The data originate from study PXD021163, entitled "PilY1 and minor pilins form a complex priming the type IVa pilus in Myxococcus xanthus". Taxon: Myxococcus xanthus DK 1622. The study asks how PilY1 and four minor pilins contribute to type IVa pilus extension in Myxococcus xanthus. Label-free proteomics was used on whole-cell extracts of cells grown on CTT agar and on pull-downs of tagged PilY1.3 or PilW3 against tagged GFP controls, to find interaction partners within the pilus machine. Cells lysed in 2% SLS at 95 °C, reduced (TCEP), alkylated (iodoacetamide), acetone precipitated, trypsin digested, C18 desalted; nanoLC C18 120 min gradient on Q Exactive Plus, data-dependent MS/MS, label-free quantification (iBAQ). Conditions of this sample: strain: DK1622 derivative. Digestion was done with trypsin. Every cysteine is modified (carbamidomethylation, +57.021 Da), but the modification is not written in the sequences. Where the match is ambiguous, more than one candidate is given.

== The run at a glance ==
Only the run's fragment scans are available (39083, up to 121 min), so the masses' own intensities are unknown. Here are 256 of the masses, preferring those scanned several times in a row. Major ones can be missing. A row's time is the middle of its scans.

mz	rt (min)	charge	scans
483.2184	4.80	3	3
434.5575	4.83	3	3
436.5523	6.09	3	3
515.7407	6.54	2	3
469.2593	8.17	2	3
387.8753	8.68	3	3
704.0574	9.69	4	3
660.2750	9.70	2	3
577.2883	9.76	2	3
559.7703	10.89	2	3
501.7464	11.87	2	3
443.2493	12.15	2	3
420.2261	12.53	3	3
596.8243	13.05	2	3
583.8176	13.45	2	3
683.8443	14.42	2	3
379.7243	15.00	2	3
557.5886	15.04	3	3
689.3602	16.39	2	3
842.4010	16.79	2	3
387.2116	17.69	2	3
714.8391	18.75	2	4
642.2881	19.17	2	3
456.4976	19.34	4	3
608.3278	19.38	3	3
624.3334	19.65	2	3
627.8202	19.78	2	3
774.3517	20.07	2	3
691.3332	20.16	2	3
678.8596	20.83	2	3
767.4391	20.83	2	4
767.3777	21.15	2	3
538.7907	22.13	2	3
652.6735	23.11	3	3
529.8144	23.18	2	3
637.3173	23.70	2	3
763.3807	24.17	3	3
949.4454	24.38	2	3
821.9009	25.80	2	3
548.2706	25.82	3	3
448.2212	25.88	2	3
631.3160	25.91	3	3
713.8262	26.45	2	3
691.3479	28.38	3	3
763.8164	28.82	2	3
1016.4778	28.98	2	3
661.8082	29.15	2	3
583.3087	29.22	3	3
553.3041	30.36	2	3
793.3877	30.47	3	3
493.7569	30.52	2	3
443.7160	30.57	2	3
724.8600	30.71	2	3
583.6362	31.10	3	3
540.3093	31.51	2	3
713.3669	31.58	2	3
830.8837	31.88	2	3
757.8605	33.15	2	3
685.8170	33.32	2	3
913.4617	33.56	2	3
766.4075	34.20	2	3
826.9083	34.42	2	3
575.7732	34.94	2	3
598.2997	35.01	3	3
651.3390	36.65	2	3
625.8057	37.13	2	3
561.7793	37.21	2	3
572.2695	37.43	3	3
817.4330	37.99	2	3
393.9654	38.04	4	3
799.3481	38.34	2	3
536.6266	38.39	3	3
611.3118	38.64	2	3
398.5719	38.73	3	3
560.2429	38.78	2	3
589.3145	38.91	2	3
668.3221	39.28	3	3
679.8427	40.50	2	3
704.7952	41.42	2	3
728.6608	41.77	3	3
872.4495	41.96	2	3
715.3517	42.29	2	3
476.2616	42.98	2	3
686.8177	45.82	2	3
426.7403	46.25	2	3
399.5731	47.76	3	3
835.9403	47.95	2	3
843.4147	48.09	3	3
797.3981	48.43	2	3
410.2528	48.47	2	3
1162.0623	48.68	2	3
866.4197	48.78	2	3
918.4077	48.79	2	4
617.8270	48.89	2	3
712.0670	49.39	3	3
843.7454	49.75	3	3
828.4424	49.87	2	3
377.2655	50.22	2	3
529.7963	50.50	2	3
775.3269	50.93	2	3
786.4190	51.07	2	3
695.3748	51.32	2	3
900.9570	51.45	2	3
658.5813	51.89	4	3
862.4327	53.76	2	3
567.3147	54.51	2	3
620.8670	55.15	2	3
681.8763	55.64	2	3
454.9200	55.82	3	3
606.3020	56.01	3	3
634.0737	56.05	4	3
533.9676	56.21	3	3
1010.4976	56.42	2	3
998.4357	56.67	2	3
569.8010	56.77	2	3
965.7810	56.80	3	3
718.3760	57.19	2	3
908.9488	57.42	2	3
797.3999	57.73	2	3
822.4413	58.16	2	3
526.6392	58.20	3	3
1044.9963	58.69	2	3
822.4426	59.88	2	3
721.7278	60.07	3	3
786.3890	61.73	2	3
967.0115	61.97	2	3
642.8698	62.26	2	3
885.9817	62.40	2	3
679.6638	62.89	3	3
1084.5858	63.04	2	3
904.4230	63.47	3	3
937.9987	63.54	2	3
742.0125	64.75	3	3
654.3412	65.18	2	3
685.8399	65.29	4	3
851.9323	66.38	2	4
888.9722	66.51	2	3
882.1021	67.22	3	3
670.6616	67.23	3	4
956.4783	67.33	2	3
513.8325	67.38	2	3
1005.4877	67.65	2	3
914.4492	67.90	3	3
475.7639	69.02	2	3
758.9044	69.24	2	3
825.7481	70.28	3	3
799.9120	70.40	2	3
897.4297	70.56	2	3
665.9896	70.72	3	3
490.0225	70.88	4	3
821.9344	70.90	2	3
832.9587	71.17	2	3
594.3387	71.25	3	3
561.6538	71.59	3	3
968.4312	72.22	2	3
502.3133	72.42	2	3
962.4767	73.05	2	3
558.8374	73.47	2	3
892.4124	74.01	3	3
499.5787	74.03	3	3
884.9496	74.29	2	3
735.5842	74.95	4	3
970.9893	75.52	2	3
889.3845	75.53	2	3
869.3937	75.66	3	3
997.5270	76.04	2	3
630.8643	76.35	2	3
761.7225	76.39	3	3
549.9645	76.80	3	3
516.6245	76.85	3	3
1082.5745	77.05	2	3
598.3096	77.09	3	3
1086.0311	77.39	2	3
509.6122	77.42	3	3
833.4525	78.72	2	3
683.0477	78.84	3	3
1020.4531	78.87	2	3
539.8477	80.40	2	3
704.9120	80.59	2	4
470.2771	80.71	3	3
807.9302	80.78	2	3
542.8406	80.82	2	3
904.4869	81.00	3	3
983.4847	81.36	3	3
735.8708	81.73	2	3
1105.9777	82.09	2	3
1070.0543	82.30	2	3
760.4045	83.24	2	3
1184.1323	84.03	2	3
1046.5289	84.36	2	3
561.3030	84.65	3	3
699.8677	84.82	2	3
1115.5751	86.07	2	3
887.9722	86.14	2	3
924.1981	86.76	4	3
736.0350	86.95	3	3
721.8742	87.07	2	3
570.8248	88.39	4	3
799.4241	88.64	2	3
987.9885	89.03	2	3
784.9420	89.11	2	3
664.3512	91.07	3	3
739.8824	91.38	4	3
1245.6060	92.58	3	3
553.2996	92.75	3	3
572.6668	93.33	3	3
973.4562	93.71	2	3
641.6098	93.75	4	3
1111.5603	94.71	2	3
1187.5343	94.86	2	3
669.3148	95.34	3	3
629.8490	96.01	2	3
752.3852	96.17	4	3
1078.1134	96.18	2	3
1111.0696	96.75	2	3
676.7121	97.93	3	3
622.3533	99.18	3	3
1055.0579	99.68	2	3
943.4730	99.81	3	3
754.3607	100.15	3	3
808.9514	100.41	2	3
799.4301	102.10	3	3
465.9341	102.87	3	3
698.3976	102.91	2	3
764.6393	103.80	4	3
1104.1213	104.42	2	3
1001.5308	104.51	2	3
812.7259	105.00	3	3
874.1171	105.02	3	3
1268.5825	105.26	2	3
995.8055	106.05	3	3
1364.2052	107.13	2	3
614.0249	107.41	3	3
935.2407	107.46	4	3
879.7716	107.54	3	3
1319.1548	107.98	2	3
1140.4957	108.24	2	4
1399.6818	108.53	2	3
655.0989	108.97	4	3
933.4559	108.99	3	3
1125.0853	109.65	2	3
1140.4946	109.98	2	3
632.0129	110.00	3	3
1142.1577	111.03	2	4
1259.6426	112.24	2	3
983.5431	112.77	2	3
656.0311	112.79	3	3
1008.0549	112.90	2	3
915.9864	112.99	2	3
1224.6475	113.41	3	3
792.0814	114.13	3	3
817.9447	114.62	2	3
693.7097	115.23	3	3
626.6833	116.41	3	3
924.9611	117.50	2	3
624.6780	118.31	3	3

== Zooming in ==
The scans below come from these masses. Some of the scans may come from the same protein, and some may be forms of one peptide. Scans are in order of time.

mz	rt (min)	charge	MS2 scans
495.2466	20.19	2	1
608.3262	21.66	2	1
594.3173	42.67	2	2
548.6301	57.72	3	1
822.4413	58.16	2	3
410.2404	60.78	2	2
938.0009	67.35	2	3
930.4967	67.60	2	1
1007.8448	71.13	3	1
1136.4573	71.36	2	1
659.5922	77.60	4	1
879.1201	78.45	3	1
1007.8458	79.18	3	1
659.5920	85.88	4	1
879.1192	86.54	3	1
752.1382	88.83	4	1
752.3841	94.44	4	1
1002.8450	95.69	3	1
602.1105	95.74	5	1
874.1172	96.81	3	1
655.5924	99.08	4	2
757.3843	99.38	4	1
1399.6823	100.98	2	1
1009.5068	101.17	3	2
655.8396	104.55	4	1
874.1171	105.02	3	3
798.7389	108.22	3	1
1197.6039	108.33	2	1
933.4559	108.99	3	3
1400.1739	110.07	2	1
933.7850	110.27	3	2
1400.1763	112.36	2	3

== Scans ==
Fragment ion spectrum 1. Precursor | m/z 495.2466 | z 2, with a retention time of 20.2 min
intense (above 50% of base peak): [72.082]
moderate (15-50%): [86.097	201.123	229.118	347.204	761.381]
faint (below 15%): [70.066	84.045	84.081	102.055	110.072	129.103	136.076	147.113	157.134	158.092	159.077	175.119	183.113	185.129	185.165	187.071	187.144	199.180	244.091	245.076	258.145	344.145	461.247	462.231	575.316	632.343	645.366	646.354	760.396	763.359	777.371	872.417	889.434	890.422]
Possible peptides: {"VEDALN[Deamidated]ATR": "99%"}
Source protein: Chaperonin GroEL 2 (groEL2, Q1D2S1)
Peak assignments: 175.119 (y1), 347.204 (y3), 462.231 (y4), 575.316 (y5), 646.354 (y6), 761.381 (y7), 890.422 (y8), 229.118 (b2), 344.145 (b3), 158.092 (y1-NH3), 872.417 (y8-H2O), 201.123 (a2), 157.134 (internal-AL-CO), 159.077 (internal-DA-CO), 185.129 (internal-AL), 187.071 (internal-DA), 245.076 (internal-ED), 72.082 (imm V), 84.045 (imm E-H2O), 86.097 (imm L/I), 102.055 (imm E)

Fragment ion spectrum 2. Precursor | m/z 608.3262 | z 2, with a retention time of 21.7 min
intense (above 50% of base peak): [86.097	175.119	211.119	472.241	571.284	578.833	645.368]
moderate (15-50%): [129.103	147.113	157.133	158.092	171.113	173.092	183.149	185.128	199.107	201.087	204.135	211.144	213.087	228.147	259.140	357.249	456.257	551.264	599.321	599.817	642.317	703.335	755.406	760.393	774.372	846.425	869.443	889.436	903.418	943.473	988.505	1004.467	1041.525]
Possible peptides: {"ARVEDALNATR": "99%"}
Source protein: Chaperonin GroEL 2 (groEL2, Q1D2S1)
Peak assignments: 175.119 (y1), 645.368 (y6), 760.393 (y7), 889.436 (y8), 988.505 (y9), 228.147 (b2), 456.257 (b4), 571.284 (b5), 642.317 (b6), 755.406 (b7), 869.443 (b8), 1041.525 (b10), 158.092 (y1-NH3), 259.140 (y2-NH3), 211.119 (b2-NH3), 599.321 (p-H2O 2+), 599.817 (p-NH3 2+), 157.133 (internal-AL-CO), 173.092 (internal-AT), 185.128 (internal-AL), 86.097 (imm L/I)

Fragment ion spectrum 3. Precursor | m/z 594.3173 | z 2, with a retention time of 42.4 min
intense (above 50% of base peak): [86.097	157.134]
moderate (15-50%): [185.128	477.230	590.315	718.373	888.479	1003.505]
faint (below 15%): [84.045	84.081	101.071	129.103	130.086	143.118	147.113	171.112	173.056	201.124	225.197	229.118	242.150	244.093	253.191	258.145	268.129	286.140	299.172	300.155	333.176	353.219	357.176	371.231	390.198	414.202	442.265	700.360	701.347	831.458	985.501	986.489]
Possible peptides: {"ALDGLQLSGGEK": "99%"}
Source protein: Chaperonin GroEL 2 (groEL2, Q1D2S1)
Peak assignments: 147.113 (y1), 333.176 (y3), 390.198 (y4), 477.230 (y5), 590.315 (y6), 718.373 (y7), 831.458 (y8), 888.479 (y9), 1003.505 (y10), 185.128 (b2), 300.155 (b3), 357.176 (b4), 129.103 (y1-H2O), 130.086 (y1-NH3), 258.145 (y2-H2O), 700.360 (y7-H2O), 701.347 (y7-NH3), 985.501 (y10-H2O), 157.134 (a2), 143.118 (internal-GL-CO), 171.112 (internal-GL), 173.056 (internal-DG), 201.124 (internal-LS), 229.118 (internal-LD), 242.150 (internal-LQ), 244.093 (internal-GGE), 286.140 (internal-LDG), 299.172 (internal-GLQ), 442.265 (internal-LQLS), 84.045 (imm E-H2O), 84.081 (imm K-NH3), 86.097 (imm L/I), 101.071 (imm Q)

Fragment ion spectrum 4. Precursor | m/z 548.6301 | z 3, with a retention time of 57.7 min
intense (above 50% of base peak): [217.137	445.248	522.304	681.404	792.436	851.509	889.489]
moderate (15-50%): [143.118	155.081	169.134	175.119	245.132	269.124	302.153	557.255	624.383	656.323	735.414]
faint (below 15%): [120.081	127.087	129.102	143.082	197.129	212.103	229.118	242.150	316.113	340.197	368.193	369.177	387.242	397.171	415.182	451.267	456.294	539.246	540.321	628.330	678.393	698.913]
Possible peptides: {"AAVEEGVVPGGGVAYIR": "99%"}
Source protein: Chaperonin GroEL 2 (groEL2, Q1D2S1)
Peak assignments: 175.119 (y1), 451.267 (y3), 522.304 (y4), 678.393 (y6), 735.414 (y7), 792.436 (y8), 889.489 (y9), 445.248 (y9 2+), 143.082 (b2), 242.150 (b3), 557.255 (b6), 656.323 (b7), 539.246 (b6-H2O), 628.330 (a7), 127.087 (internal-PG-CO), 155.081 (internal-PG), 169.134 (internal-VP-CO), 197.129 (internal-VP), 212.103 (internal-PGG), 229.118 (internal-VE), 269.124 (internal-PGGG), 316.113 (internal-EEG), 368.193 (internal-PGGGV), 415.182 (internal-VEEG)
Apparently also in the isolation window: IMGIGPAPAIR, 2+, precursor 548.32. Ions: 245.132 (b2), 302.153 (b3), 456.294 (y4), 624.383 (y6), 681.404 (y7), 851.509 (y9)

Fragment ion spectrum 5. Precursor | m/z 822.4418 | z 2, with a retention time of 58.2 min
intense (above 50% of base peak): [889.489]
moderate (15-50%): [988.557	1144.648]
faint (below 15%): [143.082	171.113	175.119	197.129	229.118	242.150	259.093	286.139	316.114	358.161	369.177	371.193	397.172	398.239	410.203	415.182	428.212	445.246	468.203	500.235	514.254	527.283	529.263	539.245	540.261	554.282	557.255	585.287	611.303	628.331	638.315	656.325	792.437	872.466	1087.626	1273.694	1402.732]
Same neutral mass as scan 4, in a different charge state and at about the same time. Recurring here: scan 4's b2, b3, b6, b7, y1, y8, y9 and y9 2+.
Possible peptides: {"AAVEEGVVPGGGVAYIR": "99%"}
Source protein: Chaperonin GroEL 2 (groEL2, Q1D2S1)
Peak assignments: 175.119 (y1), 792.437 (y8), 889.489 (y9), 445.246 (y9 2+), 988.557 (y10), 1087.626 (y11), 1144.648 (y12), 1273.694 (y13), 1402.732 (y14), 143.082 (b2), 242.150 (b3), 371.193 (b4), 500.235 (b5), 557.255 (b6), 656.325 (b7), 872.466 (y9-NH3), 539.245 (b6-H2O), 638.315 (b7-H2O), 529.263 (a6), 628.331 (a7), 171.113 (internal-AV), 197.129 (internal-VP), 229.118 (internal-VE), 259.093 (internal-EE), 286.139 (internal-EGV), 316.114 (internal-EEG), 358.161 (internal-VEE), 415.182 (internal-VEEG)

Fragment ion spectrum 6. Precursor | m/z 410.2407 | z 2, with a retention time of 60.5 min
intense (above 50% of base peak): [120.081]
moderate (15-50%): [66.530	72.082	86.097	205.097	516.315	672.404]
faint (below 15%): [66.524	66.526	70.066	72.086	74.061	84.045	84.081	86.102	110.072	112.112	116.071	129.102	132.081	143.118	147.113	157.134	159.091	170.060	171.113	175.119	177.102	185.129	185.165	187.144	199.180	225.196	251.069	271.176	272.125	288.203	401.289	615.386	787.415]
Possible peptides: {"FGVDIIR": "99%"}
Source protein: Chaperonin GroEL 2 (groEL2, Q1D2S1)
Peak assignments: 175.119 (y1), 288.203 (y2), 401.289 (y3), 516.315 (y4), 615.386 (y5), 672.404 (y6), 205.097 (b2), 271.176 (y2-NH3), 177.102 (a2), 272.125 (internal-GVD), 72.082 (imm V), 86.097 (imm L/I), 120.081 (imm F)

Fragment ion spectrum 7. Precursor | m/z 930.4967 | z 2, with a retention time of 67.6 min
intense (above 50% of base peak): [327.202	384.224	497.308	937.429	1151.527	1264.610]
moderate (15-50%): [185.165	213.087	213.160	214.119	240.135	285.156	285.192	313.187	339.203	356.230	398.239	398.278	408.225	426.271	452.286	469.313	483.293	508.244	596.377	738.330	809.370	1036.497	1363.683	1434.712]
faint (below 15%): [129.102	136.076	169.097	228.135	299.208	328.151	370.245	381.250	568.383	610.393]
Possible peptides: {"LVGGVAVIN[Deamidated]VGAATETEMK": "99%"}
Source protein: Chaperonin GroEL 2 (groEL2, Q1D2S1) (or a close relative)
Peak assignments: 508.244 (y4), 738.330 (y6), 809.370 (y7), 937.429 (y9), 1036.497 (y10), 1151.527 (y11), 1264.610 (y12), 1363.683 (y13), 1434.712 (y14), 213.160 (b2), 327.202 (b4), 426.271 (b5), 497.308 (b6), 596.377 (b7), 129.102 (y1-H2O), 185.165 (a2), 299.208 (a4), 398.278 (a5), 469.313 (a6), 568.383 (a7), 214.119 (internal-VGG), 228.135 (internal-GVA), 285.156 (internal-GGVA), 313.187 (internal-VGGV)

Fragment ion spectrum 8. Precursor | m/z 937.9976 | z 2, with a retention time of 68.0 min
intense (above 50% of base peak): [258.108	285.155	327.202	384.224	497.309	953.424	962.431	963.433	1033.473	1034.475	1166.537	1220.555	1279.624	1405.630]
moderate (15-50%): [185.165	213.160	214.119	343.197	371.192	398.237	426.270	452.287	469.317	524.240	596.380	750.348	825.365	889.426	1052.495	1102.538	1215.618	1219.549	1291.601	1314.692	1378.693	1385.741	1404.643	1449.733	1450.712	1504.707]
Relative to scan 7, the neutral mass is about 15.00 Da heavier. Recurring here: that scan's b2, b4, b5, b6 and b7. Moved by the same mass: scan 7's y11 to 1166.537, y12 to 1279.624, y13 to 1378.693, y14 to 1449.733.
Possible peptides: {"LVGGVAVINVGAATETEM[Oxidation]K": "99%"}
Source protein: Chaperonin GroEL 2 (groEL2, Q1D2S1) (or a close relative)
Peak assignments: 524.240 (y4), 825.365 (y7), 953.424 (y9), 1052.495 (y10), 1166.537 (y11), 1279.624 (y12), 1378.693 (y13), 1449.733 (y14), 213.160 (b2), 327.202 (b4), 426.270 (b5), 497.309 (b6), 596.380 (b7), 889.426 (y9-CH4SO), 1034.475 (y10-H2O), 1102.538 (y11-CH4SO), 1215.618 (y12-CH4SO), 1314.692 (y13-CH4SO), 185.165 (a2), 469.317 (a6), 214.119 (internal-VGG), 285.155 (internal-GGVA), 384.224 (internal-INVG), 398.237 (internal-AVIN)
Apparently also in the isolation window: ADALVNAWAPDQENFGR, 2+, precursor 937.44. Ions: 258.108 (b3), 371.192 (b4), 962.431 (y8), 1033.473 (y9), 1219.549 (y10)

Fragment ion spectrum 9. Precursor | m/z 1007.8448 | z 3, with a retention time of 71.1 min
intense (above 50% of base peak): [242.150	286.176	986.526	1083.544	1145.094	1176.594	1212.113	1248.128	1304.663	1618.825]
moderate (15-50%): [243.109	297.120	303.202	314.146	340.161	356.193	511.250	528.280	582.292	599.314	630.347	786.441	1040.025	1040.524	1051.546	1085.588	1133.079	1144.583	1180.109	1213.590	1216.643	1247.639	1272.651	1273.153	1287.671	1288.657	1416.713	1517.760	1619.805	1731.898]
Possible peptides: {"TALQNAASVSSLM[Oxidation]LTTEAMVAERPKEEK": "99%"}
Source protein: Chaperonin GroEL 2 (groEL2, Q1D2S1)
Peak assignments: 630.347 (y5), 786.441 (y6), 986.526 (y8), 1085.588 (y9), 1216.643 (y10), 1287.671 (y11), 1416.713 (y12), 1517.760 (y13), 1618.825 (y14), 1731.898 (y15), 1040.025 (y18 2+), 1083.544 (y19 2+), 1133.079 (y20 2+), 1176.594 (y21 2+), 1212.113 (y22 2+), 1247.639 (y23 2+), 1304.663 (y24 2+), 286.176 (b3), 528.280 (b5), 599.314 (b6), 1051.546 (y19-CH4SO 2+), 1180.109 (y22-CH4SO 2+), 1272.651 (y24-CH4SO 2+), 511.250 (b5-NH3), 582.292 (b6-NH3), 242.150 (internal-LQ), 243.109 (internal-QN), 314.146 (internal-QNA), 356.193 (internal-LQN), 1040.524 (y18 2+ M+1), 1273.153 (y24-CH4SO 2+ M+1)

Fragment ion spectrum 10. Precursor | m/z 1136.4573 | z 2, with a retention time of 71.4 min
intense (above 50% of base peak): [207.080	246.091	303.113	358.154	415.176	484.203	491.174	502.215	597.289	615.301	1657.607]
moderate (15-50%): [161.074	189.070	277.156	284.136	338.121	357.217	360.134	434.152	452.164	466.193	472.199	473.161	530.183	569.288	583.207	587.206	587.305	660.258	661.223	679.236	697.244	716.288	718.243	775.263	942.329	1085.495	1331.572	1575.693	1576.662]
Possible peptides: {"EEKDLPAGGGMGGMGGMGGMGGMGM": "90%"}
Source protein: Chaperonin GroEL 2 (groEL2, Q1D2S1)
Peak assignments: 207.080 (y2), 338.121 (y3), 452.164 (y5), 583.207 (y6), 697.244 (y8), 942.329 (y11), 1657.607 (y20), 502.215 (b4), 615.301 (b5), 1085.495 (b11), 189.070 (y2-H2O), 484.203 (b4-H2O), 597.289 (b5-H2O), 587.305 (a5), 246.091 (internal-GGM), 303.113 (internal-GGGM)

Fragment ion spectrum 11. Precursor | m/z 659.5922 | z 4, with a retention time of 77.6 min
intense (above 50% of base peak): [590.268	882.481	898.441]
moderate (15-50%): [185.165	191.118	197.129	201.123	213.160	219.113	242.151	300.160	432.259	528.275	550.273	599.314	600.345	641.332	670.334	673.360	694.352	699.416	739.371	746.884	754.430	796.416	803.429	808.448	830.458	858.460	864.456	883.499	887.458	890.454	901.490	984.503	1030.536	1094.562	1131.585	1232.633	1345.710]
Compared with scan 9, the neutral mass is about 386.17 Da lighter. Recurring here: scan 9's b5 and b6. Moved by the same mass: that scan's y8 to 600.345 (y5 here), y9 to 699.416 (y6 here), y10 to 830.458 (y7 here), y11 to 901.490 (y8 here), y13 to 1131.585 (y10 here).
Possible peptides: {"TALQNAASVSSLM[Oxidation]LTTEAMVAERPK": "99%"}
Source protein: Chaperonin GroEL 2 (groEL2, Q1D2S1)
Peak assignments: 600.345 (y5), 699.416 (y6), 830.458 (y7), 901.490 (y8), 1131.585 (y10), 1232.633 (y11), 1345.710 (y12), 673.360 (y12 2+), 746.884 (y13 2+), 803.429 (y14 2+), 890.454 (y16 2+), 528.275 (b5), 599.314 (b6), 1030.536 (b11), 883.499 (y8-H2O), 858.460 (y16-CH4SO 2+), 739.371 (b8-H2O)

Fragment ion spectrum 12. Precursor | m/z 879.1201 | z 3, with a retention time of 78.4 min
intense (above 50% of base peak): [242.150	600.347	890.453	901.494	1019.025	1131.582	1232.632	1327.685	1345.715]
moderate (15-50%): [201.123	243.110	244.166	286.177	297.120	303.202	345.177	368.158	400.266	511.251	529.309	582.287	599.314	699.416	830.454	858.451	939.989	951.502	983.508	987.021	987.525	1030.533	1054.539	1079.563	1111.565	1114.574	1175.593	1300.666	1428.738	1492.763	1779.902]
Same neutral mass as scan 11, at another charge. Recurring here: that scan's y5, y6, y7, y8, y10, y11, y12 and y16 2+.
Possible peptides: {"TALQNAASVSSLM[Oxidation]LTTEAMVAERPK": "99%"}
Source protein: Chaperonin GroEL 2 (groEL2, Q1D2S1)
Peak assignments: 244.166 (y2), 400.266 (y3), 529.309 (y4), 600.347 (y5), 699.416 (y6), 830.454 (y7), 901.494 (y8), 1131.582 (y10), 1232.632 (y11), 1345.715 (y12), 1492.763 (y13), 1779.902 (y16), 890.453 (y16 2+), 939.989 (y17 2+), 983.508 (y18 2+), 1019.025 (y19 2+), 1054.539 (y20 2+), 1111.565 (y21 2+), 1175.593 (y22 2+), 286.177 (b3), 599.314 (b6), 858.451 (y16-CH4SO 2+), 951.502 (y18-CH4SO 2+), 987.021 (y19-CH4SO 2+), 1079.563 (y21-CH4SO 2+), 511.251 (b5-NH3), 582.287 (b6-NH3), 201.123 (internal-SL), 242.150 (internal-LQ), 243.110 (internal-QN), 345.177 (internal-ASVS), 987.525 (y19-CH4SO 2+ M+1)

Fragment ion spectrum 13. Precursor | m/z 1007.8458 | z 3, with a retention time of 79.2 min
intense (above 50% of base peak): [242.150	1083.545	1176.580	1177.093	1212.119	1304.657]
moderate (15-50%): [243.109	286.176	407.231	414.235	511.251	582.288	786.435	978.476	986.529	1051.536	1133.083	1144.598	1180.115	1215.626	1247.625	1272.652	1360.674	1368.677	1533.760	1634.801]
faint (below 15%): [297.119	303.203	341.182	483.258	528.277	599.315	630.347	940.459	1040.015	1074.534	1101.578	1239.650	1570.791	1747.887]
The same precursor as scan 9, but 8 min later. A modification may sit on another residue here, which would move the fragments between the two sites. The peaks in common include that scan's y8, y18 2+, y19 2+, y20 2+, y21 2+, y22 2+, y23 2+ and y24 2+.
Possible peptides: {"TALQNAASVSSLMLTTEAM[Oxidation]VAERPKEEK": "99%"}
Source protein: Chaperonin GroEL 2 (groEL2, Q1D2S1)
Peak assignments: 630.347 (y5), 786.435 (y6), 986.529 (y8), 1533.760 (y13), 1634.801 (y14), 1747.887 (y15), 1040.015 (y18 2+), 1083.545 (y19 2+), 1133.083 (y20 2+), 1176.580 (y21 2+), 1212.119 (y22 2+), 1247.625 (y23 2+), 1304.657 (y24 2+), 1368.677 (y25 2+), 286.176 (b3), 414.235 (b4), 528.277 (b5), 599.315 (b6), 1215.626 (y10-NH3), 1074.534 (y19-H2O 2+), 1144.598 (y21-CH4SO 2+), 1180.115 (y22-CH4SO 2+), 1272.652 (y24-CH4SO 2+), 511.251 (b5-NH3), 582.288 (b6-NH3), 242.150 (internal-LQ), 243.109 (internal-QN)

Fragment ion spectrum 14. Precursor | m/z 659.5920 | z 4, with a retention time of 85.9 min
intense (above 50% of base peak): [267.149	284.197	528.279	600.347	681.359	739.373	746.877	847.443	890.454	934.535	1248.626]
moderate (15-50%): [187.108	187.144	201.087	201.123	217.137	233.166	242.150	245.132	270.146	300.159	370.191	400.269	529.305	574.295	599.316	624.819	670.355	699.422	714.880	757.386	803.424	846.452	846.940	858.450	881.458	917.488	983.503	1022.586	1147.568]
The same neutral mass as scan 12, in a different charge state, but 7 min later. A modification may sit on another residue here, which would move the fragments between the two sites. Recurring here: that scan's b6, y3, y4, y5, y6, y16 2+ and y18 2+.
Possible peptides: {"TALQNAASVSSLMLTTEAM[Oxidation]VAERPK": "99%"}
Source protein: Chaperonin GroEL 2 (groEL2, Q1D2S1)
Peak assignments: 400.269 (y3), 529.305 (y4), 600.347 (y5), 699.422 (y6), 846.452 (y7), 917.488 (y8), 1147.568 (y10), 574.295 (y10 2+), 1248.626 (y11), 624.819 (y11 2+), 681.359 (y12 2+), 746.877 (y13 2+), 803.424 (y14 2+), 846.940 (y15 2+), 890.454 (y16 2+), 983.503 (y18 2+), 528.279 (b5), 599.316 (b6), 670.355 (b7), 757.386 (b8), 714.880 (y13-CH4SO 2+), 858.450 (y16-CH4SO 2+), 881.458 (y16-H2O 2+), 739.373 (b8-H2O), 187.108 (internal-SV), 201.087 (internal-EA), 201.123 (internal-SL), 217.137 (internal-LM-CO), 242.150 (internal-LQ), 245.132 (internal-LM), 300.159 (internal-VAE), 847.443 (y15 2+ M+1)

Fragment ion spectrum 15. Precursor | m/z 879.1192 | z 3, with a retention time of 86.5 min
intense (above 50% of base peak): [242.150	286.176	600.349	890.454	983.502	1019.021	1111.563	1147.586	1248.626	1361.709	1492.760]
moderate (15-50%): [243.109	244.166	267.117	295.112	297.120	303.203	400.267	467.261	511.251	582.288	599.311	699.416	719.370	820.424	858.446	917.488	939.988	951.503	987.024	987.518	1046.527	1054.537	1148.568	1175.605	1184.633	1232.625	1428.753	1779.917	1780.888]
Same precursor as scan 12, but 8 min later. A modification may sit on another residue here, which would move the fragments between the two sites. Shared peaks include that scan's y16, y16 2+, y17 2+, y18 2+, y19 2+, y20 2+, y21 2+ and y22 2+.
Possible peptides: {"TALQNAASVSSLMLTTEAM[Oxidation]VAERPK": "99%"}
Source protein: Chaperonin GroEL 2 (groEL2, Q1D2S1)
Peak assignments: 244.166 (y2), 400.267 (y3), 600.349 (y5), 699.416 (y6), 917.488 (y8), 1046.527 (y9), 1147.586 (y10), 1248.626 (y11), 1361.709 (y12), 1492.760 (y13), 1779.917 (y16), 890.454 (y16 2+), 939.988 (y17 2+), 983.502 (y18 2+), 1019.021 (y19 2+), 1054.537 (y20 2+), 1111.563 (y21 2+), 1175.605 (y22 2+), 286.176 (b3), 599.311 (b6), 1184.633 (y11-CH4SO), 1428.753 (y13-CH4SO), 951.503 (y18-CH4SO 2+), 987.024 (y19-CH4SO 2+), 511.251 (b5-NH3), 582.288 (b6-NH3), 242.150 (internal-LQ), 243.109 (internal-QN), 987.518 (y19-CH4SO 2+ M+1)

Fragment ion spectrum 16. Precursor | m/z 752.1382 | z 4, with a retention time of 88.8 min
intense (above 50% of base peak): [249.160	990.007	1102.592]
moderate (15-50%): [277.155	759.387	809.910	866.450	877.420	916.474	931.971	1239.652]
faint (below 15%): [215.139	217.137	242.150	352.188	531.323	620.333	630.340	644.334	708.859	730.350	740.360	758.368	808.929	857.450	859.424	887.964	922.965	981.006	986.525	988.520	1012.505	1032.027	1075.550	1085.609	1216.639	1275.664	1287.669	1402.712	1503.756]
Relative to scan 9, this peptide measures about 15.99 Da lighter. Shared peaks include that scan's y5, y8, y9, y10 and y11. Moved by the same mass, divided by the ion's charge: that scan's y18 2+ to 1032.027, y19 2+ to 1075.550, y23 2+ to 1239.652.
Possible peptides: {"TALQNAASVSSLMLTTEAMVAERPKEEK": "99%"}
Source protein: Chaperonin GroEL 2 (groEL2, Q1D2S1)
Peak assignments: 630.340 (y5), 986.525 (y8), 1085.609 (y9), 1216.639 (y10), 1287.669 (y11), 644.334 (y11 2+), 708.859 (y12 2+), 759.387 (y13 2+), 809.910 (y14 2+), 866.450 (y15 2+), 931.971 (y16 2+), 988.520 (y17 2+), 1032.027 (y18 2+), 1075.550 (y19 2+), 1239.652 (y23 2+), 857.450 (y15-H2O 2+), 922.965 (y16-H2O 2+), 740.360 (b8-NH3), 1012.505 (b11-H2O)
Apparently also in the isolation window: YIFGGTLTYHPMETLGVSLR, 3+, precursor 752.39. Ions: 277.155 (b2), 531.323 (y5), 1102.592 (y10), 1402.712 (y12), 1503.756 (y13)

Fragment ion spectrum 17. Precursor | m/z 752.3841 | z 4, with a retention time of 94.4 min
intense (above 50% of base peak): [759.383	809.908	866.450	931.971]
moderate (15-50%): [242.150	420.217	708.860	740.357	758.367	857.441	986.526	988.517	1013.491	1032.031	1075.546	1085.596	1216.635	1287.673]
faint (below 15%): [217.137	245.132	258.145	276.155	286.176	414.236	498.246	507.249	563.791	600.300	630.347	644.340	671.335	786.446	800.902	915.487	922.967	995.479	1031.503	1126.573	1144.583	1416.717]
Compared with scan 16, this peptide measures about 0.98 Da heavier. Recurring here: scan 16's y12 2+, y13 2+, y14 2+, y15 2+, y16 2+, y17 2+, y18 2+ and y19 2+.
Possible peptides: {"TALQN[Deamidated]AASVSSLMLTTEAMVAERPKEEK": "95%"}
Source protein: Chaperonin GroEL 2 (groEL2, Q1D2S1)
Peak assignments: 276.155 (y2), 630.347 (y5), 786.446 (y6), 915.487 (y7), 986.526 (y8), 1085.596 (y9), 1216.635 (y10), 1287.673 (y11), 644.340 (y11 2+), 1416.717 (y12), 708.860 (y12 2+), 759.383 (y13 2+), 809.908 (y14 2+), 866.450 (y15 2+), 931.971 (y16 2+), 988.517 (y17 2+), 1032.031 (y18 2+), 1075.546 (y19 2+), 286.176 (b3), 414.236 (b4), 600.300 (b6), 671.335 (b7), 758.367 (b8), 857.441 (b9), 1031.503 (b11), 1144.583 (b12), 258.145 (y2-H2O), 800.902 (y14-H2O 2+), 922.967 (y16-H2O 2+), 740.357 (b8-H2O), 1013.491 (b11-H2O), 1126.573 (b12-H2O), 217.137 (internal-LM-CO), 242.150 (internal-LQ), 245.132 (internal-LM)

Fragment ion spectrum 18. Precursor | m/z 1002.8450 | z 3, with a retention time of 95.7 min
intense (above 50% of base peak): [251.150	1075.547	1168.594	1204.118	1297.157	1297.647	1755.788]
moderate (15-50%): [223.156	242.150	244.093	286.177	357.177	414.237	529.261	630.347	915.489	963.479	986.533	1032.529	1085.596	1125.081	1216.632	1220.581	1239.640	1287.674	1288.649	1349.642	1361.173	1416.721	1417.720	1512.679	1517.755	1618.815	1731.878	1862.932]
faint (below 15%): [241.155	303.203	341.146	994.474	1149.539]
Same neutral mass as scan 17, at another charge. Recurring here: that scan's y5, y7, y8, y9, y10, y11, y12 and y19 2+.
Possible peptides: {"TALQN[Deamidated]AASVSSLMLTTEAMVAERPKEEK": "99%"}
Source protein: Chaperonin GroEL 2 (groEL2, Q1D2S1)
Peak assignments: 630.347 (y5), 915.489 (y7), 986.533 (y8), 1085.596 (y9), 1216.632 (y10), 1287.674 (y11), 1416.721 (y12), 1517.755 (y13), 1618.815 (y14), 1731.878 (y15), 1862.932 (y16), 1075.547 (y19 2+), 1125.081 (y20 2+), 1168.594 (y21 2+), 1204.118 (y22 2+), 1239.640 (y23 2+), 1297.157 (y24 2+), 1361.173 (y25 2+), 1417.720 (y26 2+), 286.177 (b3), 414.237 (b4), 529.261 (b5), 1288.649 (y24-NH3 2+), 242.150 (internal-LQ), 244.093 (internal-QN[Deamidated]), 357.177 (internal-LQN[Deamidated]), 1297.647 (y24 2+ M+1)

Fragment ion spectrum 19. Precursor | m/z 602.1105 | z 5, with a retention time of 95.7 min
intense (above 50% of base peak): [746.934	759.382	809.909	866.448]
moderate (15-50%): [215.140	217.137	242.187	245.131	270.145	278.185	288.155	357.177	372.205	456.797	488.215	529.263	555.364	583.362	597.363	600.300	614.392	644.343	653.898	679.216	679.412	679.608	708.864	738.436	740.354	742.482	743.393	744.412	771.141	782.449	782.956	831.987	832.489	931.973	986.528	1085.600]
Same neutral mass as scan 18, at another charge and at about the same time. Shared peaks include scan 18's b5, y8 and y9.
Possible peptides: {"TALQN[Deamidated]AASVSSLMLTTEAMVAERPKEEK": "80%"}
Source protein: Chaperonin GroEL 2 (groEL2, Q1D2S1), if the peptide is right
Peak assignments: 986.528 (y8), 1085.600 (y9), 644.343 (y11 2+), 708.864 (y12 2+), 759.382 (y13 2+), 809.909 (y14 2+), 866.448 (y15 2+), 931.973 (y16 2+), 529.263 (b5), 600.300 (b6), 740.354 (b8-H2O), 270.145 (internal-SSL-H2O), 288.155 (internal-SSL), 357.177 (internal-LQN[Deamidated])

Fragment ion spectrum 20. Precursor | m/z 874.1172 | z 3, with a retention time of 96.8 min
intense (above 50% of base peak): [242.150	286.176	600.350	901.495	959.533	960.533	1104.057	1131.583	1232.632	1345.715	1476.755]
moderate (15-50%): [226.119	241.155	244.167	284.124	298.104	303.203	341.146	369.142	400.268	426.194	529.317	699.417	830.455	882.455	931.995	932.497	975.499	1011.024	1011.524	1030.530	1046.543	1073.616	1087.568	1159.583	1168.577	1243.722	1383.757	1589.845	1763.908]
Compared with scan 17, this peptide measures about 386.18 Da lighter. Recurring here: scan 17's b3. Moved by the same mass: that scan's y5 to 244.167 (y2 here), y6 to 400.268 (y3 here), y8 to 600.350 (y5 here), y9 to 699.417 (y6 here), y10 to 830.455 (y7 here).
Possible peptides: {"TALQN[Deamidated]AASVSSLMLTTEAMVAERPK": "98%"}
Source protein: Chaperonin GroEL 2 (groEL2, Q1D2S1)
Peak assignments: 244.167 (y2), 400.268 (y3), 600.350 (y5), 699.417 (y6), 830.455 (y7), 901.495 (y8), 1030.530 (y9), 1131.583 (y10), 1232.632 (y11), 1345.715 (y12), 1476.755 (y13), 1589.845 (y14), 1763.908 (y16), 882.455 (y16 2+), 931.995 (y17 2+), 975.499 (y18 2+), 1011.024 (y19 2+), 1046.543 (y20 2+), 1104.057 (y21 2+), 286.176 (b3), 1159.583 (y22-NH3 2+), 242.150 (internal-LQ), 932.497 (y17 2+ M+1), 1011.524 (y19 2+ M+1)

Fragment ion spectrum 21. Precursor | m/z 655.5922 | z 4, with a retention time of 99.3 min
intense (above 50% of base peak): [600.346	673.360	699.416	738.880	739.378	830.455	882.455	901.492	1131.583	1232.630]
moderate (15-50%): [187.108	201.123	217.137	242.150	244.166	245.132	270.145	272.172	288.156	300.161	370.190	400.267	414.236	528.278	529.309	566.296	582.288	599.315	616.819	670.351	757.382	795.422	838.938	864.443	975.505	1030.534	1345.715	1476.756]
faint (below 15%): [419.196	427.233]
Against scan 20, this peptide measures about 0.99 Da lighter. The peaks in common include scan 20's y7, y8, y10, y11, y12, y13, y16 2+ and y18 2+.
Possible peptides: {"TALQNAASVSSLMLTTEAMVAERPK": "99%"}
Source protein: Chaperonin GroEL 2 (groEL2, Q1D2S1)
Peak assignments: 244.166 (y2), 400.267 (y3), 529.309 (y4), 600.346 (y5), 699.416 (y6), 830.455 (y7), 901.492 (y8), 1131.583 (y10), 566.296 (y10 2+), 1232.630 (y11), 616.819 (y11 2+), 1345.715 (y12), 673.360 (y12 2+), 1476.756 (y13), 738.880 (y13 2+), 795.422 (y14 2+), 838.938 (y15 2+), 882.455 (y16 2+), 975.505 (y18 2+), 414.236 (b4), 528.278 (b5), 599.315 (b6), 670.351 (b7), 757.382 (b8), 582.288 (b6-NH3), 739.378 (b8-H2O), 187.108 (internal-SV), 201.123 (internal-SL), 217.137 (internal-LM-CO), 242.150 (internal-LQ), 245.132 (internal-LM), 270.145 (internal-SSL-H2O), 288.156 (internal-SSL), 419.196 (internal-SSLM), 427.233 (internal-ALQN)

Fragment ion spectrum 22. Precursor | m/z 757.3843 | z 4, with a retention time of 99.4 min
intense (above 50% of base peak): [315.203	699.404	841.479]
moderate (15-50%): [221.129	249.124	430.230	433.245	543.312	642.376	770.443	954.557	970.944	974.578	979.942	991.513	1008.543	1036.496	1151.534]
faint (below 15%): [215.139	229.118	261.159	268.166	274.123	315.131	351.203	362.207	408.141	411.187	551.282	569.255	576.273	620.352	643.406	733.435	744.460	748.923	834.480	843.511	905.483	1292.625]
Possible peptides: {"VKESSGPFGFNAATGTYEDLLAAGVIDPAK picked at isotope +1": "85%", "VKESSGPFGFN[Deamidated]AATGTYEDLLAAGVIDPAK": "5%"}
The extra dalton could be deamidation or an isotope peak.
Source protein: Chaperonin GroEL 2 (groEL2, Q1D2S1)
Peak assignments, taking the likeliest candidate: 315.203 (y3), 430.230 (y4), 543.312 (y5), 642.376 (y6), 699.404 (y7), 770.443 (y8), 841.479 (y9), 954.557 (y10), 1292.625 (b13), 979.942 (b19 2+), 970.944 (b19-H2O 2+), 229.118 (internal-DL), 408.141 (internal-YED)

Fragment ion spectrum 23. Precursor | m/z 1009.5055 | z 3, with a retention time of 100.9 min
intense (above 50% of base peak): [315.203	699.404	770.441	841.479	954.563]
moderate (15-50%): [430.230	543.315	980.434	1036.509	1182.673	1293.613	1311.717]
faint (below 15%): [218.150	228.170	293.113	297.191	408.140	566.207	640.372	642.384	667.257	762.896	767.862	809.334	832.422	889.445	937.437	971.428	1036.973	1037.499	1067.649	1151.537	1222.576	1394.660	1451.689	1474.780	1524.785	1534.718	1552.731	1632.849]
Possible peptides: {"VKESSGPFGFN[Deamidated]AATGTYEDLLAAGVIDPAK": "98%"}
Source protein: Chaperonin GroEL 2 (groEL2, Q1D2S1)
Peak assignments: 218.150 (y2), 315.203 (y3), 430.230 (y4), 543.315 (y5), 642.384 (y6), 699.404 (y7), 770.441 (y8), 841.479 (y9), 954.563 (y10), 1067.649 (y11), 1182.673 (y12), 1311.717 (y13), 1474.780 (y14), 1632.849 (y16), 228.170 (b2), 832.422 (b8), 889.445 (b9), 1036.509 (b10), 1151.537 (b11), 1222.576 (b12), 1293.613 (b13), 1394.660 (b14), 1451.689 (b15), 1552.731 (b16), 980.434 (b19 2+), 1036.973 (b20 2+), 297.191 (y3-H2O), 1534.718 (b16-H2O), 767.862 (b16-H2O 2+), 971.428 (b19-H2O 2+), 293.113 (internal-YE), 408.140 (internal-YED)

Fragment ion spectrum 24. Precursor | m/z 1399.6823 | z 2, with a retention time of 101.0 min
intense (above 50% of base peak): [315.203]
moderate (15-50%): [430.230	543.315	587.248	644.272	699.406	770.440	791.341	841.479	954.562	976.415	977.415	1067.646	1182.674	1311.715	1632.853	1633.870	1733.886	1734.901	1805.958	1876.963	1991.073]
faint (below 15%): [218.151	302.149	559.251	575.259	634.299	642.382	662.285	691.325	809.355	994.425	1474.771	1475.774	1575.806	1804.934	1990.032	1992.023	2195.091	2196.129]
Against scan 23, this peptide measures about 228.14 Da lighter. Shared peaks include that scan's y8, y9, y10, y11, y12, y13, y14 and y16. Moved by the same mass: that scan's b12 to 994.425 (b10 here).
Possible peptides: {"ESSGPFGFNAATGTYEDLLAAGVIDPAK": "99%"}
Source protein: Chaperonin GroEL 2 (groEL2, Q1D2S1)
Peak assignments: 218.151 (y2), 315.203 (y3), 430.230 (y4), 543.315 (y5), 642.382 (y6), 699.406 (y7), 770.440 (y8), 841.479 (y9), 954.562 (y10), 1067.646 (y11), 1182.674 (y12), 1311.715 (y13), 1474.771 (y14), 1632.853 (y16), 1733.886 (y17), 1804.934 (y18), 1990.032 (y20), 662.285 (b7), 809.355 (b8), 994.425 (b10), 587.248 (b6-H2O), 644.272 (b7-H2O), 791.341 (b8-H2O), 976.415 (b10-H2O), 302.149 (internal-GPF), 634.299 (internal-PFGFNA), 977.415 (b10-H2O M+1), 1633.870 (y16 M+1), 1734.901 (y17 M+1)

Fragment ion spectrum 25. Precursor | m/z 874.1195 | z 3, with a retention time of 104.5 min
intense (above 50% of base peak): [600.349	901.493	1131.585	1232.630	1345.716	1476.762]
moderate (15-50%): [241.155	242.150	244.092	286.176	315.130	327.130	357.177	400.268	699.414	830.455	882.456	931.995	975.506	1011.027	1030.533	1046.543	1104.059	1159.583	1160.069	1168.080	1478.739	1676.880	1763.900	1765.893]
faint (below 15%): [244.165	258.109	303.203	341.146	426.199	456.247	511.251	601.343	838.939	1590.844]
Same precursor as scan 20, but 8 min later. Shared peaks include scan 20's y13, y16, y16 2+, y17 2+, y18 2+, y19 2+, y20 2+ and y21 2+.
Possible peptides: {"TALQN[Deamidated]AASVSSLMLTTEAMVAERPK": "95%"}
Source protein: Chaperonin GroEL 2 (groEL2, Q1D2S1)
Peak assignments: 244.165 (y2), 400.268 (y3), 600.349 (y5), 699.414 (y6), 830.455 (y7), 901.493 (y8), 1030.533 (y9), 1131.585 (y10), 1232.630 (y11), 1345.716 (y12), 1476.762 (y13), 1676.880 (y15), 838.939 (y15 2+), 1763.900 (y16), 882.456 (y16 2+), 931.995 (y17 2+), 975.506 (y18 2+), 1011.027 (y19 2+), 1046.543 (y20 2+), 1104.059 (y21 2+), 1168.080 (y22 2+), 286.176 (b3), 1159.583 (y22-NH3 2+), 511.251 (b5-H2O), 242.150 (internal-LQ), 244.092 (internal-QN[Deamidated]), 258.109 (internal-N[Deamidated]AA), 315.130 (internal-QN[Deamidated]A), 357.177 (internal-LQN[Deamidated])

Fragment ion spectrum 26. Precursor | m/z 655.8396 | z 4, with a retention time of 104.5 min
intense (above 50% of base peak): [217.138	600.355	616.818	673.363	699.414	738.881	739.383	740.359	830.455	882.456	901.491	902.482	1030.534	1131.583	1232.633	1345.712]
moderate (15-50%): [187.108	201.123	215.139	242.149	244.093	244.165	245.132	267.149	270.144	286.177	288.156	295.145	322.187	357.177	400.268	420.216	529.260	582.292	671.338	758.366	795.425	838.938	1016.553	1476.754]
The same neutral mass as scan 20, at another charge, but 8 min later. Recurring here: scan 20's y7, y8, y9, y10, y11, y12, y13 and y16 2+.
Possible peptides: {"TALQN[Deamidated]AASVSSLMLTTEAMVAERPK": "95%"}
Source protein: Chaperonin GroEL 2 (groEL2, Q1D2S1)
Peak assignments: 244.165 (y2), 400.268 (y3), 699.414 (y6), 830.455 (y7), 901.491 (y8), 1030.534 (y9), 1131.583 (y10), 1232.633 (y11), 616.818 (y11 2+), 1345.712 (y12), 673.363 (y12 2+), 1476.754 (y13), 738.881 (y13 2+), 795.425 (y14 2+), 838.938 (y15 2+), 882.456 (y16 2+), 286.177 (b3), 529.260 (b5), 671.338 (b7), 758.366 (b8), 582.292 (b6-H2O), 740.359 (b8-H2O), 187.108 (internal-SV), 201.123 (internal-SL), 215.139 (internal-LT), 217.138 (internal-LM-CO), 242.149 (internal-LQ), 244.093 (internal-QN[Deamidated]), 245.132 (internal-LM), 270.144 (internal-SSL-H2O), 288.156 (internal-SSL), 357.177 (internal-LQN[Deamidated]), 739.383 (y13 2+ M+1)

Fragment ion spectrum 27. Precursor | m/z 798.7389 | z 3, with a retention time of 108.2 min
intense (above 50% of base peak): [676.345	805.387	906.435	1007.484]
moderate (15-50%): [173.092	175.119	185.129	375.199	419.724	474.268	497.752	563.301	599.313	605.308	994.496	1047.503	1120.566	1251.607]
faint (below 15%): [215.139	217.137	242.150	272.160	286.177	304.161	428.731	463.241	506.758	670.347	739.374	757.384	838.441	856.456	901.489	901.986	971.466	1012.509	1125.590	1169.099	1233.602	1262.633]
Against scan 21, this peptide measures about 225.14 Da lighter. The peaks in common include scan 21's b6, b7 and b8. Moved by the same mass: scan 21's y3 to 175.119 (y1 here), y4 to 304.161 (y2 here), y5 to 375.199 (y3 here), y6 to 474.268 (y4 here), y7 to 605.308 (y5 here).
Possible peptides: {"TALQNAASVSSLMLTTEAMVAER": "99%"}
Source protein: Chaperonin GroEL 2 (groEL2, Q1D2S1)
Peak assignments: 175.119 (y1), 304.161 (y2), 375.199 (y3), 474.268 (y4), 605.308 (y5), 676.345 (y6), 805.387 (y7), 906.435 (y8), 1007.484 (y9), 1120.566 (y10), 1251.607 (y11), 173.092 (b2), 286.177 (b3), 599.313 (b6), 670.347 (b7), 757.384 (b8), 856.456 (b9), 1233.602 (y11-H2O), 739.374 (b8-H2O), 838.441 (b9-H2O), 1012.509 (b11-H2O), 1125.590 (b12-H2O), 185.129 (internal-AL), 215.139 (internal-LT), 242.150 (internal-LQ)

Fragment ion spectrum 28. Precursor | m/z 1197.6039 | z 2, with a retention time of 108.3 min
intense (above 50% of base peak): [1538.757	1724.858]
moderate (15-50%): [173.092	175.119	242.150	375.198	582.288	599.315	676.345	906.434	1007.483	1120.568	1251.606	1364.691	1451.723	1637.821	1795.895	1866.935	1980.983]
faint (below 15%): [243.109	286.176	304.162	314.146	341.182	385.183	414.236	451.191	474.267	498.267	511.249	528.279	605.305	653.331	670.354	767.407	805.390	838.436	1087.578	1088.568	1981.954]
The same neutral mass as scan 27, at another charge and at about the same time. Recurring here: scan 27's y4, y5, y6, y7, y8, y9, y10 and y11.
Possible peptides: {"TALQNAASVSSLMLTTEAMVAER": "99%"}
Source protein: Chaperonin GroEL 2 (groEL2, Q1D2S1)
Peak assignments: 175.119 (y1), 304.162 (y2), 375.198 (y3), 474.267 (y4), 605.305 (y5), 676.345 (y6), 805.390 (y7), 906.434 (y8), 1007.483 (y9), 1120.568 (y10), 1251.606 (y11), 1364.691 (y12), 1451.723 (y13), 1538.757 (y14), 1637.821 (y15), 1724.858 (y16), 1795.895 (y17), 1866.935 (y18), 1980.983 (y19), 173.092 (b2), 286.176 (b3), 414.236 (b4), 528.279 (b5), 599.315 (b6), 670.354 (b7), 511.249 (b5-NH3), 582.288 (b6-NH3), 653.331 (b7-NH3), 838.436 (b9-H2O), 242.150 (internal-LQ), 243.109 (internal-QN), 314.146 (internal-QNA), 385.183 (internal-QNAA)

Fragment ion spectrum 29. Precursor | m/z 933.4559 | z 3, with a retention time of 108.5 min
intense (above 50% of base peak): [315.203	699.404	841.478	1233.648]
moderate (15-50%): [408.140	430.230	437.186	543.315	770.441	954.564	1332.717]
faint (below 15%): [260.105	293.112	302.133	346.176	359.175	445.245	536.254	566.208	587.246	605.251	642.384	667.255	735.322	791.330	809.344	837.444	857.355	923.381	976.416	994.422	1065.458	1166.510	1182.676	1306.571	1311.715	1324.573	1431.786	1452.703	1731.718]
Same neutral mass as scan 24, at another charge, but 7 min later. Shared peaks include scan 24's y5, y6, y7, y8, y9, y10, y12 and y13.
Possible peptides: {"ESSGPFGFNAATGTYEDLLAAGVIDPAK": "99%"}
Source protein: Chaperonin GroEL 2 (groEL2, Q1D2S1)
Peak assignments: 315.203 (y3), 430.230 (y4), 543.315 (y5), 642.384 (y6), 699.404 (y7), 770.441 (y8), 841.478 (y9), 954.564 (y10), 1182.676 (y12), 1311.715 (y13), 605.251 (b6), 809.344 (b8), 923.381 (b9), 994.422 (b10), 1065.458 (b11), 1166.510 (b12), 1324.573 (b14), 1731.718 (b17), 587.246 (b6-H2O), 791.330 (b8-H2O), 976.416 (b10-H2O), 1306.571 (b14-H2O), 293.112 (internal-YE), 408.140 (internal-YED)

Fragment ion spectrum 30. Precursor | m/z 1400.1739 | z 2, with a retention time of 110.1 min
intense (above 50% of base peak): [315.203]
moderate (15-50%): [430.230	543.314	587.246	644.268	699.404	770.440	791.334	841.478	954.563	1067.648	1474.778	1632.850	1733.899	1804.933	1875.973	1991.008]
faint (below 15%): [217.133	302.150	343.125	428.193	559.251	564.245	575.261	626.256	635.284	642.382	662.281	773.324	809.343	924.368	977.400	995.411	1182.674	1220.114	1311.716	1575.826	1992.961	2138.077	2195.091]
Relative to scan 24, the neutral mass is about 0.98 Da heavier. Recurring here: scan 24's y10, y11, y12, y13, y14, y16, y17 and y18. Shifted by that mass: that scan's b10 to 995.411, y20 to 1991.008.
Possible peptides: {"ESSGPFGFN[Deamidated]AATGTYEDLLAAGVIDPAK": "99%"}
Source protein: Chaperonin GroEL 2 (groEL2, Q1D2S1)
Peak assignments: 315.203 (y3), 430.230 (y4), 543.314 (y5), 642.382 (y6), 699.404 (y7), 770.440 (y8), 841.478 (y9), 954.563 (y10), 1067.648 (y11), 1182.674 (y12), 1311.716 (y13), 1474.778 (y14), 1575.826 (y15), 1632.850 (y16), 1733.899 (y17), 1804.933 (y18), 1875.973 (y19), 1991.008 (y20), 2138.077 (y21), 2195.091 (y22), 1220.114 (y24 2+), 662.281 (b7), 809.343 (b8), 924.368 (b9), 995.411 (b10), 343.125 (b4-H2O), 587.246 (b6-H2O), 644.268 (b7-H2O), 791.334 (b8-H2O), 977.400 (b10-H2O), 302.150 (internal-GPF), 564.245 (internal-PFGFN[Deamidated]), 635.284 (internal-PFGFN[Deamidated]A)

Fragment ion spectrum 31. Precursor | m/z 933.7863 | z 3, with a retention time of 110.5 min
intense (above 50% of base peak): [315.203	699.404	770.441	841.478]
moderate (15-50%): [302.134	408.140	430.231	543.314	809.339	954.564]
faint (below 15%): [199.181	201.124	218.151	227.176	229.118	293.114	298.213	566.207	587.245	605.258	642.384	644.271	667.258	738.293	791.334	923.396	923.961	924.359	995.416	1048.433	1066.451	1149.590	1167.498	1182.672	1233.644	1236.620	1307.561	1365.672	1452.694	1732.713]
The same neutral mass as scan 30, at another charge and at about the same time. The peaks in common include that scan's y4, y5, y6, y7, y8, y9, y10 and y12.
Possible peptides: {"ESSGPFGFN[Deamidated]AATGTYEDLLAAGVIDPAK": "95%"}
Source protein: Chaperonin GroEL 2 (groEL2, Q1D2S1)
Peak assignments: 218.151 (y2), 315.203 (y3), 430.231 (y4), 543.314 (y5), 642.384 (y6), 699.404 (y7), 770.441 (y8), 841.478 (y9), 954.564 (y10), 1182.672 (y12), 605.258 (b6), 809.339 (b8), 995.416 (b10), 1066.451 (b11), 1167.498 (b12), 1732.713 (b17), 201.124 (y2-NH3), 587.245 (b6-H2O), 644.271 (b7-H2O), 791.334 (b8-H2O), 1048.433 (b11-H2O), 1307.561 (b14-H2O), 199.181 (internal-LL-CO), 227.176 (internal-LL), 229.118 (internal-DL), 293.114 (internal-YE), 298.213 (internal-LLA), 408.140 (internal-YED)

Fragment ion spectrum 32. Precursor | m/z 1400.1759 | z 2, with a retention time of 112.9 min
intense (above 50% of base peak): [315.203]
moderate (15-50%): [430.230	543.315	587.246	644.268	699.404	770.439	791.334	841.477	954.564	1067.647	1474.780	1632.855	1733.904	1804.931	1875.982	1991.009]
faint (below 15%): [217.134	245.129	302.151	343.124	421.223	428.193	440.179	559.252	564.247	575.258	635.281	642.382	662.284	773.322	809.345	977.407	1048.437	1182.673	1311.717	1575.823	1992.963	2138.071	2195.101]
Same neutral mass as scan 31, in a different charge state, but 2 min later. Shared peaks include that scan's y4, y5, y6, y7, y8, y9, y10 and y12.
Possible peptides: {"ESSGPFGFN[Deamidated]AATGTYEDLLAAGVIDPAK": "95%"}
Source protein: Chaperonin GroEL 2 (groEL2, Q1D2S1)
Peak assignments: 315.203 (y3), 430.230 (y4), 543.315 (y5), 642.382 (y6), 699.404 (y7), 770.439 (y8), 841.477 (y9), 954.564 (y10), 1067.647 (y11), 1182.673 (y12), 1311.717 (y13), 1474.780 (y14), 1575.823 (y15), 1632.855 (y16), 1733.904 (y17), 1804.931 (y18), 1875.982 (y19), 1991.009 (y20), 2138.071 (y21), 2195.101 (y22), 662.284 (b7), 809.345 (b8), 343.124 (b4-H2O), 440.179 (b5-H2O), 587.246 (b6-H2O), 644.268 (b7-H2O), 791.334 (b8-H2O), 977.407 (b10-H2O), 1048.437 (b11-H2O), 217.134 (internal-PF-CO), 245.129 (internal-PF), 302.151 (internal-GPF), 564.247 (internal-PFGFN[Deamidated]), 635.281 (internal-PFGFN[Deamidated]A)

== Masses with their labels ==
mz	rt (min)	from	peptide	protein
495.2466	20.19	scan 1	VEDALN[Deamidated]ATR	groEL2
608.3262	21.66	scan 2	ARVEDALNATR	groEL2
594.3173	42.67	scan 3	ALDGLQLSGGEK	groEL2
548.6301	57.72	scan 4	AAVEEGVVPGGGVAYIR	groEL2
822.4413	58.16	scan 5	AAVEEGVVPGGGVAYIR	groEL2
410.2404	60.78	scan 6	FGVDIIR	groEL2
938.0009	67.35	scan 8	LVGGVAVINVGAATETEM[Oxidation]K	groEL2 (or a close relative)
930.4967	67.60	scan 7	LVGGVAVIN[Deamidated]VGAATETEMK	groEL2 (or a close relative)
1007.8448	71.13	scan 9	TALQNAASVSSLM[Oxidation]LTTEAMVAERPKEEK	groEL2
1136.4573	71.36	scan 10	EEKDLPAGGGMGGMGGMGGMGGMGM	groEL2
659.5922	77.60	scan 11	TALQNAASVSSLM[Oxidation]LTTEAMVAERPK	groEL2
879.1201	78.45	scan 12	TALQNAASVSSLM[Oxidation]LTTEAMVAERPK	groEL2
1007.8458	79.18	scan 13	TALQNAASVSSLMLTTEAM[Oxidation]VAERPKEEK	groEL2
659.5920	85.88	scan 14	TALQNAASVSSLMLTTEAM[Oxidation]VAERPK	groEL2
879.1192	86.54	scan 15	TALQNAASVSSLMLTTEAM[Oxidation]VAERPK	groEL2
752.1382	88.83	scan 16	TALQNAASVSSLMLTTEAMVAERPKEEK	groEL2
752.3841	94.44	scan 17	TALQN[Deamidated]AASVSSLMLTTEAMVAERPKEEK	groEL2
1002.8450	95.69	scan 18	TALQN[Deamidated]AASVSSLMLTTEAMVAERPKEEK	groEL2
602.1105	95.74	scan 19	TALQN[Deamidated]AASVSSLMLTTEAMVAERPKEEK (uncertain)	groEL2, if the peptide is right
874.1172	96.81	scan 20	TALQN[Deamidated]AASVSSLMLTTEAMVAERPK	groEL2
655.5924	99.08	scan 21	TALQNAASVSSLMLTTEAMVAERPK	groEL2
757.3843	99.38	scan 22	VKESSGPFGFNAATGTYEDLLAAGVIDPAK picked at isotope +1	groEL2
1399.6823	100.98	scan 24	ESSGPFGFNAATGTYEDLLAAGVIDPAK	groEL2
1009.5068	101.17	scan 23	VKESSGPFGFN[Deamidated]AATGTYEDLLAAGVIDPAK	groEL2
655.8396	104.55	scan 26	TALQN[Deamidated]AASVSSLMLTTEAMVAERPK	groEL2
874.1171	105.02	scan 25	TALQN[Deamidated]AASVSSLMLTTEAMVAERPK	groEL2
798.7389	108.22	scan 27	TALQNAASVSSLMLTTEAMVAER	groEL2
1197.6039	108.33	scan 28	TALQNAASVSSLMLTTEAMVAER	groEL2
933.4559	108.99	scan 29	ESSGPFGFNAATGTYEDLLAAGVIDPAK	groEL2
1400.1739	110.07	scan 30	ESSGPFGFN[Deamidated]AATGTYEDLLAAGVIDPAK	groEL2
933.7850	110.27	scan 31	ESSGPFGFN[Deamidated]AATGTYEDLLAAGVIDPAK	groEL2
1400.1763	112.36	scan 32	ESSGPFGFN[Deamidated]AATGTYEDLLAAGVIDPAK	groEL2

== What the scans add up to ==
- Scans 1, 2, 3, 4, 5, 6, 7, 8, 9, 10, 11, 12, 13, 14, 15, 16, 17, 18, 20, 21, 22, 23, 24, 25, 26, 27, 28, 29, 30, 31 and 32: 12 peptides of Chaperonin GroEL 2 (groEL2, Q1D2S1). These scans cover residues 371-389, 393-420, 424-442, 467-496 and 500-549 of its 549 residues. 1 of the peptides could also come from a close relative. Scan 19 may belong here too.